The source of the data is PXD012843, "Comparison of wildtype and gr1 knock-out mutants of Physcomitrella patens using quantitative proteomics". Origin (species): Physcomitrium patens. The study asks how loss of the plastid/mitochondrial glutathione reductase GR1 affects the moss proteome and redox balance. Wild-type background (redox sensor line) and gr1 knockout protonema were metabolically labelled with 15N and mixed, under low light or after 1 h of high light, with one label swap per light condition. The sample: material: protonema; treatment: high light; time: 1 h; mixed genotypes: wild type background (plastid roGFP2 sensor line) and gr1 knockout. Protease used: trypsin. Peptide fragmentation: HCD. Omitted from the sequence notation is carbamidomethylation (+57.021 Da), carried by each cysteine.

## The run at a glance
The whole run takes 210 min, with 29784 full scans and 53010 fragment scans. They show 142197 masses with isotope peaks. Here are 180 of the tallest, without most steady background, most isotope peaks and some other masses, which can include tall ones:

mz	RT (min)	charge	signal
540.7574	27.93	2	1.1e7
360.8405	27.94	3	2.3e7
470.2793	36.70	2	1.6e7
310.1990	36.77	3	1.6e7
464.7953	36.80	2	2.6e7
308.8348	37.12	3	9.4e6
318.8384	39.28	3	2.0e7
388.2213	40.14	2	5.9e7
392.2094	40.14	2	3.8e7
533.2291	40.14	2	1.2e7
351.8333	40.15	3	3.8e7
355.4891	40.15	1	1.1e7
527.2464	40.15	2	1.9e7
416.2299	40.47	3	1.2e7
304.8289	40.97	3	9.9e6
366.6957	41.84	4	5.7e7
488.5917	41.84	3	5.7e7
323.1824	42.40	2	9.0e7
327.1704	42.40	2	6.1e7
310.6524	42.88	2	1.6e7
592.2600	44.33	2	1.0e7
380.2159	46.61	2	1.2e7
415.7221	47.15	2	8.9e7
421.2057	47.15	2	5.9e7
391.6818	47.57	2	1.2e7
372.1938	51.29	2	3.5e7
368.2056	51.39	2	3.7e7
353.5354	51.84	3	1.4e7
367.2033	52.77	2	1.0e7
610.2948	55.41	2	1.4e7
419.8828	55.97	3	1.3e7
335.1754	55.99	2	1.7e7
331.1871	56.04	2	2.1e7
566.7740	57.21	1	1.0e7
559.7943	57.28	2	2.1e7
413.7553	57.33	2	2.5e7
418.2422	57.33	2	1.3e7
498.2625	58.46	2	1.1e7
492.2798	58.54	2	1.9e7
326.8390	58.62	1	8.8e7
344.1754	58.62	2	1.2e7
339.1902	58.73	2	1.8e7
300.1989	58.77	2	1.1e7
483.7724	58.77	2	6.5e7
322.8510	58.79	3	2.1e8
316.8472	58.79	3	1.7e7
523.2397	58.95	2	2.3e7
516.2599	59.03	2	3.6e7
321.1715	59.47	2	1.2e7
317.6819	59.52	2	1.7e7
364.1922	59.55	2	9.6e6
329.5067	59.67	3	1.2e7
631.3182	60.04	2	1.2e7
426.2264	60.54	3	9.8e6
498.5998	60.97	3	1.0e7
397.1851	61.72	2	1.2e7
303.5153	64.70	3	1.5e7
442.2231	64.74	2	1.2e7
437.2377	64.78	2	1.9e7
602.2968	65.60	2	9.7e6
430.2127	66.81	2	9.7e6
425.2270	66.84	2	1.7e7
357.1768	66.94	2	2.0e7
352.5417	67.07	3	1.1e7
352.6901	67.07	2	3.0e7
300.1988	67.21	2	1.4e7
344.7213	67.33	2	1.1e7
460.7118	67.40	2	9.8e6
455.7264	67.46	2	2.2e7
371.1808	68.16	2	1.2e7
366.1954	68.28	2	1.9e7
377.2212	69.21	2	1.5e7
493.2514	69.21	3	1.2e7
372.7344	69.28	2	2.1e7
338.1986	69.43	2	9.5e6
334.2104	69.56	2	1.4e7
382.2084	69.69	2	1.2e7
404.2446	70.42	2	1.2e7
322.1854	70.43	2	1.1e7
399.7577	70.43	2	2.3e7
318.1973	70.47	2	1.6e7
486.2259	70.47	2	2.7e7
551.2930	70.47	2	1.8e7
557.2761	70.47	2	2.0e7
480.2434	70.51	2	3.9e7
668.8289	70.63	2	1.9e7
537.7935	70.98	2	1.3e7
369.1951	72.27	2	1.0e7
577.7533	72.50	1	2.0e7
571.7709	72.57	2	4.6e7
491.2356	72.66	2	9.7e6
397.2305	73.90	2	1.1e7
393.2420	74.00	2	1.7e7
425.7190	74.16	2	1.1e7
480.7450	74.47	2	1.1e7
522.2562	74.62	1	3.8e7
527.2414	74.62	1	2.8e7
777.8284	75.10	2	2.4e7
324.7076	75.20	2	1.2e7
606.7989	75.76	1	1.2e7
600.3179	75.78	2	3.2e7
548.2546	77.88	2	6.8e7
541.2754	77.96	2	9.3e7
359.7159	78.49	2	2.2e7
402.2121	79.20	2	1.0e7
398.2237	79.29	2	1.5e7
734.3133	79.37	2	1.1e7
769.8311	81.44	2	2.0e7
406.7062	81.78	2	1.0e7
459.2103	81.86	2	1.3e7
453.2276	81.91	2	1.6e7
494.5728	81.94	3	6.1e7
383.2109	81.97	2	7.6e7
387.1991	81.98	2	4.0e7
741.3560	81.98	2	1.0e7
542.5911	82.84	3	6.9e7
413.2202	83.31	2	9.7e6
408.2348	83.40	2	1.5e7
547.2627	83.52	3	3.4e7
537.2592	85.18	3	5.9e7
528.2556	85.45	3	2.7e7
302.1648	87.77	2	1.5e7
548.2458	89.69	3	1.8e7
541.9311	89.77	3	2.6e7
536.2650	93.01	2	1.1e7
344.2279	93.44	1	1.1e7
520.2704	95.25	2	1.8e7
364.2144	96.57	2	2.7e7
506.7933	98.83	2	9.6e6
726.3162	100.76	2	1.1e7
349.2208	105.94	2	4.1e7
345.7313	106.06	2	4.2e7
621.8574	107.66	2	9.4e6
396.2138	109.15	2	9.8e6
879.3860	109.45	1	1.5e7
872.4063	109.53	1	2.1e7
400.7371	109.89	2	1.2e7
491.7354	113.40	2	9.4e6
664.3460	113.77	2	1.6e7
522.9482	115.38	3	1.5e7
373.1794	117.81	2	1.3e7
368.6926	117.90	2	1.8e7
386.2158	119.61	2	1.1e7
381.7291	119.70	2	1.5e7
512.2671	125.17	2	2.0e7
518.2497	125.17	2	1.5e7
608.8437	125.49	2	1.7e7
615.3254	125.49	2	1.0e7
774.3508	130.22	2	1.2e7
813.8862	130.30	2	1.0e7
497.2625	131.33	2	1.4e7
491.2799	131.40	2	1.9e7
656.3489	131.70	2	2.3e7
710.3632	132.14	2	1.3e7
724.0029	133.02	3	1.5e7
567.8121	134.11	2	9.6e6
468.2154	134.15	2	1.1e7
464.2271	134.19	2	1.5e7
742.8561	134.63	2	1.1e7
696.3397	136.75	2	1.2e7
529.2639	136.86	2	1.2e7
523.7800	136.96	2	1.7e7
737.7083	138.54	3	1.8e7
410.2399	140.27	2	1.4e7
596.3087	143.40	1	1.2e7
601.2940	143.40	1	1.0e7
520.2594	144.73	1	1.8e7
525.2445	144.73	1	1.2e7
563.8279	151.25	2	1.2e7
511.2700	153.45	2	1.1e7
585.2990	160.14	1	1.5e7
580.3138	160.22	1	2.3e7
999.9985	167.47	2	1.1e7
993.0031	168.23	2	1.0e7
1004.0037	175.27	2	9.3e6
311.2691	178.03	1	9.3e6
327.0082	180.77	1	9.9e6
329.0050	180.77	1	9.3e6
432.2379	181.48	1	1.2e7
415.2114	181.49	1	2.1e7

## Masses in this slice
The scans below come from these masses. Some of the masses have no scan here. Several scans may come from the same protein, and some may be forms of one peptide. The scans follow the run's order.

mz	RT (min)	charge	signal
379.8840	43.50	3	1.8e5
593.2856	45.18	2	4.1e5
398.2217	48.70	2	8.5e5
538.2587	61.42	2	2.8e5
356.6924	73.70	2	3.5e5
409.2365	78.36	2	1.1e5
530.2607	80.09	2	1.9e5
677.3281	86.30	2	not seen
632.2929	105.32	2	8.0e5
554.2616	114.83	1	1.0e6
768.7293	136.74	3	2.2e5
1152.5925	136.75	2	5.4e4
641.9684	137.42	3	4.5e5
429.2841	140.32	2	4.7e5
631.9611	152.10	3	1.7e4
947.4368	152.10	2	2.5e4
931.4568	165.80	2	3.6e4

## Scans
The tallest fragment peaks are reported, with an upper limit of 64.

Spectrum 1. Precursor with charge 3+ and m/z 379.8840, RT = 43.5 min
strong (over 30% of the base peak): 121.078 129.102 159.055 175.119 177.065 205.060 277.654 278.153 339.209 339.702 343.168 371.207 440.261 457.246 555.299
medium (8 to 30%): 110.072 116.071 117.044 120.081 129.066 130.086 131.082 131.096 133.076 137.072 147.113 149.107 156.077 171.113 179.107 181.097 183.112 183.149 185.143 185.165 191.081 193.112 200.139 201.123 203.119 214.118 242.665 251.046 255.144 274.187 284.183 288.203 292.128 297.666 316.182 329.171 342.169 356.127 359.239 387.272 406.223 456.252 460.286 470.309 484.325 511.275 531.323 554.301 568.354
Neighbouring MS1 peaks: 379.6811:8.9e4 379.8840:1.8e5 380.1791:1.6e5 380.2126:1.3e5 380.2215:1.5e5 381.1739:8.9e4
Ion assignments: 175.119 -> y1; 440.261 -> y4; 568.354 -> y5; 406.223 -> y8^2; 214.118 -> b2; 255.144 -> y2-NH3; 511.275 -> y10-NH3^2
Top candidate: VNLAGDKPAPR 0.90
Protein: RRM domain-containing protein (LOC112276840, A0A2K1IH48)

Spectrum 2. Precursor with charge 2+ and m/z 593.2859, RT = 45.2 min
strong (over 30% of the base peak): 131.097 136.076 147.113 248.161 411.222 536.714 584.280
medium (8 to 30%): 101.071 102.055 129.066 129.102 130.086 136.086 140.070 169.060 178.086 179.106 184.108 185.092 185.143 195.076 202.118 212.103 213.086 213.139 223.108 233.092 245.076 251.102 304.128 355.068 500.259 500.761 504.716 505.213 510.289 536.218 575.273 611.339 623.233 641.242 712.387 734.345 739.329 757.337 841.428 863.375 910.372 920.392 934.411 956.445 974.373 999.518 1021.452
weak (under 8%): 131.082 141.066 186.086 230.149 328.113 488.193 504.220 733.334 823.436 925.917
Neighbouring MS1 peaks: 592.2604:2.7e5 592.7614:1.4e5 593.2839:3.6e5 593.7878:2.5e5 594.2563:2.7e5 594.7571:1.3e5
Ion assignments: 147.113 -> y1; 248.161 -> y2; 411.222 -> y3; 510.289 -> y4; 611.339 -> y5; 712.387 -> y6; 841.428 -> y7; 956.445 -> y8; 129.102 -> y1-H2O; 130.086 -> y1-NH3; 230.149 -> y2-H2O; 212.103 -> b2-H2O; 213.086 -> b2-NH3; 328.113 -> b3-NH3; 757.337 -> b7-H2O; 920.392 -> b8-H2O; 1021.452 -> b9-H2O; 101.071 -> a1; 202.118 -> a2; 584.280 -> prec-H2O^2; 245.076 -> int(DE); 102.055 -> immonium E; 136.076 -> immonium Y
Top candidate: QTDETTVYTK 0.99
Protein: Hydroperoxide lyase (hpl, Q8L6G1)

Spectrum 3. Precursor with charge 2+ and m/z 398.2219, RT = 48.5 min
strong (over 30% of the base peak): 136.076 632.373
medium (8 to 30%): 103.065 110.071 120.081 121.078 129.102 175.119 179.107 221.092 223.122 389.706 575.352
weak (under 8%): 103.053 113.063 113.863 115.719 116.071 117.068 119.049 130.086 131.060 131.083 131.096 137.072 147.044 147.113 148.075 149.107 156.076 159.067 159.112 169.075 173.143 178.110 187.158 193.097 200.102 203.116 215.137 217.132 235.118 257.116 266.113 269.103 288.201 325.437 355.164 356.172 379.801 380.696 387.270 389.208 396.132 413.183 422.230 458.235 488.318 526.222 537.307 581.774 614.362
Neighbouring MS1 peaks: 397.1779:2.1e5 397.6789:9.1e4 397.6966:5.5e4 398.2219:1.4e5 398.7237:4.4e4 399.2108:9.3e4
Ion assignments: 175.119 -> y1; 288.201 -> y2; 387.270 -> y3; 488.318 -> y4; 575.352 -> y5; 632.373 -> y6; 221.092 -> b2; 614.362 -> y6-H2O; 193.097 -> a2; 389.706 -> prec-NH3^2; 136.076 -> immonium Y
Top candidate: YGSTVIR 0.99
Protein: Hydroperoxide lyase (hpl, Q8L6G1)

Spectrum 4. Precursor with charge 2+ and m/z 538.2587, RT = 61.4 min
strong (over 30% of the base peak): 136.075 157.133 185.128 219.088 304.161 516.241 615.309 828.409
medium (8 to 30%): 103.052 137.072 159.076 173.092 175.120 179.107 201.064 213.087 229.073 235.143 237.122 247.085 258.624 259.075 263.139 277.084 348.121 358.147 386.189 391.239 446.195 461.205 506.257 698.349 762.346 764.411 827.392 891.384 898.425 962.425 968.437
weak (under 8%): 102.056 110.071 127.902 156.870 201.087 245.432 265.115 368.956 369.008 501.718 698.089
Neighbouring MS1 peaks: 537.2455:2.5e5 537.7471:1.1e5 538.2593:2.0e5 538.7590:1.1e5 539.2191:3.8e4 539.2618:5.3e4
Ion assignments: 175.120 -> y1; 304.161 -> y2; 516.241 -> y4; 258.624 -> y4^2; 615.309 -> y5; 762.346 -> y6; 891.384 -> y7; 446.195 -> y7^2; 962.425 -> y8; 185.128 -> b2; 461.205 -> b4; 698.349 -> y6-CH4SO; 827.392 -> y7-CH4SO; 898.425 -> y8-CH4SO; 157.133 -> a2; 506.257 -> prec-CH4SO^2; 173.092 -> int(AE-CO); 201.087 -> int(AE); 213.087 -> int(PD); 259.075 -> int(EM(ox)-H2O); 277.084 -> int(EM(ox)); 348.121 -> int(AEM(ox)); 102.056 -> immonium E
Top candidate: IAEM(ox)VPDER 0.99
Protein: Citrate synthase (LOC112290662, A9RZ27)

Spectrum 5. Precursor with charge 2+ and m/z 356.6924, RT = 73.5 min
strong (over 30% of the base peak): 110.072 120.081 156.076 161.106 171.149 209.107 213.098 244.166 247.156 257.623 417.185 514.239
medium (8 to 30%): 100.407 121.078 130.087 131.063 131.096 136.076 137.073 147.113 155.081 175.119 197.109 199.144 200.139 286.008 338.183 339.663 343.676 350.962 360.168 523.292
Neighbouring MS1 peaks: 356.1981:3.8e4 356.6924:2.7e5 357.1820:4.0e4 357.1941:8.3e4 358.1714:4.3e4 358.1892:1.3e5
Ion assignments: 156.076 -> y1; 213.098 -> y2; 360.168 -> y3; 417.185 -> y4; 514.239 -> y5; 257.623 -> y5^2; 199.144 -> b2; 171.149 -> a2; 155.081 -> int(PG); 110.072 -> immonium H; 120.081 -> immonium F
Top candidate: VVPGFGH 0.99
Protein: Citrate synthase (LOC112290662, A9RZ27)

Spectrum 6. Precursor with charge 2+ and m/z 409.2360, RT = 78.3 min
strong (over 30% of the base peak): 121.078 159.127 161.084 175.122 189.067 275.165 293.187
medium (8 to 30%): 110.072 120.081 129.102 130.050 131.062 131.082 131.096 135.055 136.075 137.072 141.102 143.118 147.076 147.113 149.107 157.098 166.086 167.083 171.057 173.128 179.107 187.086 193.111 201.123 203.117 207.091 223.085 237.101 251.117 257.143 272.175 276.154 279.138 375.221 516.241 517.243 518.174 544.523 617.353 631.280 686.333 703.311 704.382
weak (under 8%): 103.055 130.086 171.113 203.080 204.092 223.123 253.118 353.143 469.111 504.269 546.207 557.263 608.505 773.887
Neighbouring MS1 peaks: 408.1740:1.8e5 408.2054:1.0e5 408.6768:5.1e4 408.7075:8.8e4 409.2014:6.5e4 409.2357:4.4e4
Ion assignments: 147.113 -> y1; 276.154 -> y2; 375.221 -> y3; 504.269 -> y4; 617.353 -> y5; 704.382 -> y6; 201.123 -> b2; 129.102 -> y1-H2O; 130.086 -> y1-NH3; 173.128 -> a2
Top candidate: ISLEVEK 0.45; alternatively LSLEVEK 0.45
I/L variants: identical fragment masses.
Protein: DUF7906 domain-containing protein (LOC112280368, A0A2K1KVZ3)

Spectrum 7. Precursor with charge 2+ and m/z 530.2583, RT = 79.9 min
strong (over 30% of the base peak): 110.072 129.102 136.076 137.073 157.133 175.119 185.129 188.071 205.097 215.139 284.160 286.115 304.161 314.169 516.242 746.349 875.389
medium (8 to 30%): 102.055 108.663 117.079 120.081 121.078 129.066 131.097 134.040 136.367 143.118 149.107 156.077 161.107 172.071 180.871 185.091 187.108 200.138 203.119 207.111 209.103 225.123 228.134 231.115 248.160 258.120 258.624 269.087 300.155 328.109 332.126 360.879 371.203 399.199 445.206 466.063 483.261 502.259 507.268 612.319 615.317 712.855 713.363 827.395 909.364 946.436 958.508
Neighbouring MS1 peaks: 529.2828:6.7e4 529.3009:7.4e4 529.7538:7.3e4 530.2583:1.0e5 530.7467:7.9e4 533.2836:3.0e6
Relative to scan 4, this peptide measures about 16.00 Da lighter. Shared peaks include scan 4's b2, y1, y2, y4, y4^2 and y5. Moved by the same mass: scan 4's b4 to 445.206, y6 to 746.349, y7 to 875.389, y8 to 946.436.
Ion assignments: 175.119 -> y1; 304.161 -> y2; 516.242 -> y4; 258.624 -> y4^2; 615.317 -> y5; 746.349 -> y6; 875.389 -> y7; 946.436 -> y8; 185.129 -> b2; 314.169 -> b3; 445.206 -> b4; 157.133 -> a2; 332.126 -> int(AEM); 102.055 -> immonium E
Top candidate: IAEMVPDER 0.90
Protein: Citrate synthase (LOC112290662, A9RZ27)

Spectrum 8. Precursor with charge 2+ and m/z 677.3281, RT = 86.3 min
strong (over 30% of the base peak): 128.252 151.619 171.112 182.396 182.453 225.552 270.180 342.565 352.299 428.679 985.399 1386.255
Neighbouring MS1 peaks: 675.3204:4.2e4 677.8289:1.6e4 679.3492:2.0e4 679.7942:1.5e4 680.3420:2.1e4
Ion assignments: 985.399 -> y9; 171.112 -> b2; 270.180 -> b3
Top candidate: IGVVYSGM(ox)GPDSR 0.65
Protein: Proteasome subunit alpha type (LOC112288281, A9SAY6), if the peptide is right

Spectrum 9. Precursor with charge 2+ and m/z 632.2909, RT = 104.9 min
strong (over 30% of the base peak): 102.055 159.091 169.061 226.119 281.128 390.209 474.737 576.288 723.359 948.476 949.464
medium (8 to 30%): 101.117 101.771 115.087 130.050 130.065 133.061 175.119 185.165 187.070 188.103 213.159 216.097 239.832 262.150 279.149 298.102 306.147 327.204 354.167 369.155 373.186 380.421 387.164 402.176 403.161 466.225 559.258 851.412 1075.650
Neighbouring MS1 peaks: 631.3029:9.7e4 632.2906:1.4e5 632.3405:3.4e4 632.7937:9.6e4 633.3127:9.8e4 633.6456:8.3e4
Ion assignments: 175.119 -> y1; 262.150 -> y2; 390.209 -> y3; 576.288 -> y4; 723.359 -> y5; 851.412 -> y6; 948.476 -> y7; 474.737 -> y7^2; 187.070 -> b2; 373.186 -> y3-NH3; 559.258 -> y4-NH3; 466.225 -> y7-NH3^2; 169.061 -> b2-H2O; 298.102 -> b3-H2O; 102.055 -> a1; 188.103 -> int(QS-CO); 216.097 -> int(QS); 226.119 -> int(PQ); 402.176 -> int(WQS); 159.091 -> immonium W
Top candidate: EGEPQFWQSR 0.99
Protein: Hydroperoxide lyase (hpl, Q8L6G1)

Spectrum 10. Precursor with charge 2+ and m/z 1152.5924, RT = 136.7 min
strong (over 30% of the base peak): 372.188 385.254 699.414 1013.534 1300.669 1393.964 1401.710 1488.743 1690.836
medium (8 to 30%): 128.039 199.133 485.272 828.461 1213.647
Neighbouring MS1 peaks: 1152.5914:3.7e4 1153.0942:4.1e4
Ion assignments: 385.254 -> y3; 699.414 -> y6; 828.461 -> y7; 1013.534 -> y9; 1213.647 -> y11; 1300.669 -> y12; 1401.710 -> y13; 1488.743 -> y14; 1690.836 -> y16; 372.188 -> b4; 485.272 -> b5
Top candidate: SLGNIETTSTSTVGQESNLPLR 0.99
Protein: Hydroperoxide lyase (hpl, Q8L6G1)

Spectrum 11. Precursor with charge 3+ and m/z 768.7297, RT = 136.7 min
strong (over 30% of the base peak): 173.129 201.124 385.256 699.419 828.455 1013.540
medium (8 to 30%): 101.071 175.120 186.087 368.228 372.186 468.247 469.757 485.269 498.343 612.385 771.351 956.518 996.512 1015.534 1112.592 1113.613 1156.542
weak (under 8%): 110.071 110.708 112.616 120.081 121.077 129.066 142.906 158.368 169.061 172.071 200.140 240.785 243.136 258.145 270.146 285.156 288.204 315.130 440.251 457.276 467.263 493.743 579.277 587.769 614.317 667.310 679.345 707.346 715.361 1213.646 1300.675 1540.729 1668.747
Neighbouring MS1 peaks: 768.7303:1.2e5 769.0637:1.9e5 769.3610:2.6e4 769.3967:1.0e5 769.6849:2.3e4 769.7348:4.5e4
The same neutral mass as scan 10, in a different charge state and at about the same time. Recurring here: scan 10's b4, b5, y3, y6, y7, y9, y11 and y12.
Ion assignments: 175.120 -> y1; 288.204 -> y2; 385.256 -> y3; 498.343 -> y4; 612.385 -> y5; 699.419 -> y6; 828.455 -> y7; 956.518 -> y8; 1013.540 -> y9; 1112.592 -> y10; 1213.646 -> y11; 1300.675 -> y12; 201.124 -> b2; 258.145 -> b3; 372.186 -> b4; 485.269 -> b5; 614.317 -> b6; 715.361 -> b7; 368.228 -> y3-NH3; 469.757 -> y8-H2O^2; 996.512 -> y9-NH3; 467.263 -> b5-H2O; 468.247 -> b5-NH3; 173.129 -> a2; 457.276 -> a5; 172.071 -> int(GN); 186.087 -> int(GQ); 243.136 -> int(IE); 285.156 -> int(LGN); 315.130 -> int(GQE); 101.071 -> immonium Q
Top candidate: SLGNIETTSTSTVGQESNLPLR 0.99
Protein: Hydroperoxide lyase (hpl, Q8L6G1)

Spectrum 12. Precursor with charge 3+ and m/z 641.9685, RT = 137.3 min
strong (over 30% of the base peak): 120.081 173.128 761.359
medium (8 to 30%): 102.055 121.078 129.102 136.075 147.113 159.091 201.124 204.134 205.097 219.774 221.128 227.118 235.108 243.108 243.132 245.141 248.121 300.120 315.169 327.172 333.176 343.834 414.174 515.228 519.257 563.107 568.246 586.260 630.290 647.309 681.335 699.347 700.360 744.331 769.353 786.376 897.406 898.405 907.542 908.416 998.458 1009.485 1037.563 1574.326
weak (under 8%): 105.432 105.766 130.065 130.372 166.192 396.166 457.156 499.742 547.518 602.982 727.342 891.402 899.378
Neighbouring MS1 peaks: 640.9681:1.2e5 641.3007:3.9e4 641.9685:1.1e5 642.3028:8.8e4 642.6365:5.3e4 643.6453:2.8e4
Ion assignments: 147.113 -> y1; 204.134 -> y2; 333.176 -> y3; 519.257 -> y4; 647.309 -> y5; 761.359 -> y6; 908.416 -> y7; 1009.485 -> y8; 414.174 -> b3; 515.228 -> b4; 586.260 -> b5; 699.347 -> b6; 786.376 -> b7; 129.102 -> y1-H2O; 315.169 -> y3-H2O; 630.290 -> y5-NH3; 744.331 -> y6-NH3; 891.402 -> y7-NH3; 396.166 -> b3-H2O; 568.246 -> b5-H2O; 681.335 -> b6-H2O; 897.406 -> b8-H2O; 998.458 -> b9-H2O; 499.742 -> b9-H2O^2; 102.055 -> a1; 173.128 -> int(IS-CO); 201.124 -> int(IS); 243.108 -> int(NQ); 120.081 -> immonium F; 159.091 -> immonium W
Top candidate: EFHTAISETFNQWEGK 0.99
Protein: Hydroperoxide lyase (hpl, Q8L6G1)

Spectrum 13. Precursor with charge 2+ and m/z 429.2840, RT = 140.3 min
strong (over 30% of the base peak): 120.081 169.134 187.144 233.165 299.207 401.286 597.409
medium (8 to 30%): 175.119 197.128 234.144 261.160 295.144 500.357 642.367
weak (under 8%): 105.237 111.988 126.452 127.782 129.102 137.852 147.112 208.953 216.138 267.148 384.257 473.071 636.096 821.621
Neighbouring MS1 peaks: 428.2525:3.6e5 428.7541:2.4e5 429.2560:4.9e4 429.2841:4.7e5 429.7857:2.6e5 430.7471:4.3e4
Ion assignments: 175.119 -> y1; 401.286 -> y3; 500.357 -> y4; 597.409 -> y5; 299.207 -> y5^2; 261.160 -> b2; 384.257 -> y3-NH3; 233.165 -> a2; 169.134 -> int(PV-CO); 197.128 -> int(PV); 120.081 -> immonium F
Top candidate: FLPVILR 0.90
Protein: Hydroperoxide lyase (hpl, Q8L6G1)

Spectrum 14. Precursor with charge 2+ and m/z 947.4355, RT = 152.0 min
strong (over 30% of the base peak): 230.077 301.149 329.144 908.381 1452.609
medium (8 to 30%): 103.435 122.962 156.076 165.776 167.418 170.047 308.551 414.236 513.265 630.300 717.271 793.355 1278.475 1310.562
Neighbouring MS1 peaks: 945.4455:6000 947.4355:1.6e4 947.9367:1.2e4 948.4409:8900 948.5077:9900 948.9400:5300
Ion assignments: 156.076 -> y1; 630.300 -> y6; 793.355 -> y7; 908.381 -> y8; 1310.562 -> y12; 230.077 -> b3; 329.144 -> b4; 513.265 -> b6; 301.149 -> a4
Top candidate: GGDVIAADSSLDYAANFAH 0.90
Protein: Citrate synthase (LOC112290662, A9RZ27)

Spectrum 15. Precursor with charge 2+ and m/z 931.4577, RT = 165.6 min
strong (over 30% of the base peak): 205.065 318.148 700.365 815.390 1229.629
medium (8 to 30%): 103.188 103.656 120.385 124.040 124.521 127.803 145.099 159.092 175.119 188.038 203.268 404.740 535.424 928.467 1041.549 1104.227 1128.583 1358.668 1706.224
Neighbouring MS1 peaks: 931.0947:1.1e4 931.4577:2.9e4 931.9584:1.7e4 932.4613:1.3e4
Ion assignments: 175.119 -> y1; 700.365 -> y6; 815.390 -> y7; 928.467 -> y8; 1041.549 -> y9; 1128.583 -> y10; 1229.629 -> y11; 1358.668 -> y12; 205.065 -> b2; 318.148 -> b3; 159.092 -> immonium W
Top candidate: GM(ox)LWETSLLDPEEGIR 0.99
Protein: Citrate synthase (LOC112290662, A9RZ27)

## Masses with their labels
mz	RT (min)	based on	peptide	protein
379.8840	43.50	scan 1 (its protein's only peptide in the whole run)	VNLAGDKPAPR	RRM domain-containing protein (A0A2K1IH48) (rests on one peptide)
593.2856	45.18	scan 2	QTDETTVYTK	hpl
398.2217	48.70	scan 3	YGSTVIR	hpl
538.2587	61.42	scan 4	IAEM(ox)VPDER	Citrate synthase (A9RZ27)
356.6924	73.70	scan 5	VVPGFGH	Citrate synthase (A9RZ27)
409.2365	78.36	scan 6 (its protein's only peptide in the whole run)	ISLEVEK (I or L uncertain)	DUF7906 domain-containing protein (A0A2K1KVZ3) (rests on one peptide)
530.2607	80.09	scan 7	IAEMVPDER	Citrate synthase (A9RZ27)
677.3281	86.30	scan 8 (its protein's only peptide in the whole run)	IGVVYSGM(ox)GPDSR (uncertain)	Proteasome subunit alpha type (A9SAY6), if the peptide is right (rests on one peptide)
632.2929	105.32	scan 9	EGEPQFWQSR	hpl
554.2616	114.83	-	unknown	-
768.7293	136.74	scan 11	SLGNIETTSTSTVGQESNLPLR	hpl
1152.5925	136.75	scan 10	SLGNIETTSTSTVGQESNLPLR	hpl
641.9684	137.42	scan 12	EFHTAISETFNQWEGK	hpl
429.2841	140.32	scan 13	FLPVILR	hpl
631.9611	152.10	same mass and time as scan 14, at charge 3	GGDVIAADSSLDYAANFAH	Citrate synthase (A9RZ27)
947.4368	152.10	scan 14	GGDVIAADSSLDYAANFAH	Citrate synthase (A9RZ27)
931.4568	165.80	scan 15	GM(ox)LWETSLLDPEEGIR	Citrate synthase (A9RZ27)

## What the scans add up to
- Scans 2, 3, 9, 10, 11, 12 and 13: 6 peptides of Hydroperoxide lyase (hpl, Q8L6G1). These scans cover residues 49-70, 94-103, 107-113, 199-214, 345-351 and 478-487 of its 532 residues.
- Scans 4, 5, 7, 14 and 15: 4 peptides of Citrate synthase (LOC112290662, A9RZ27). These scans cover residues 39-47, 79-94, 225-243 and 342-348 of its 470 residues.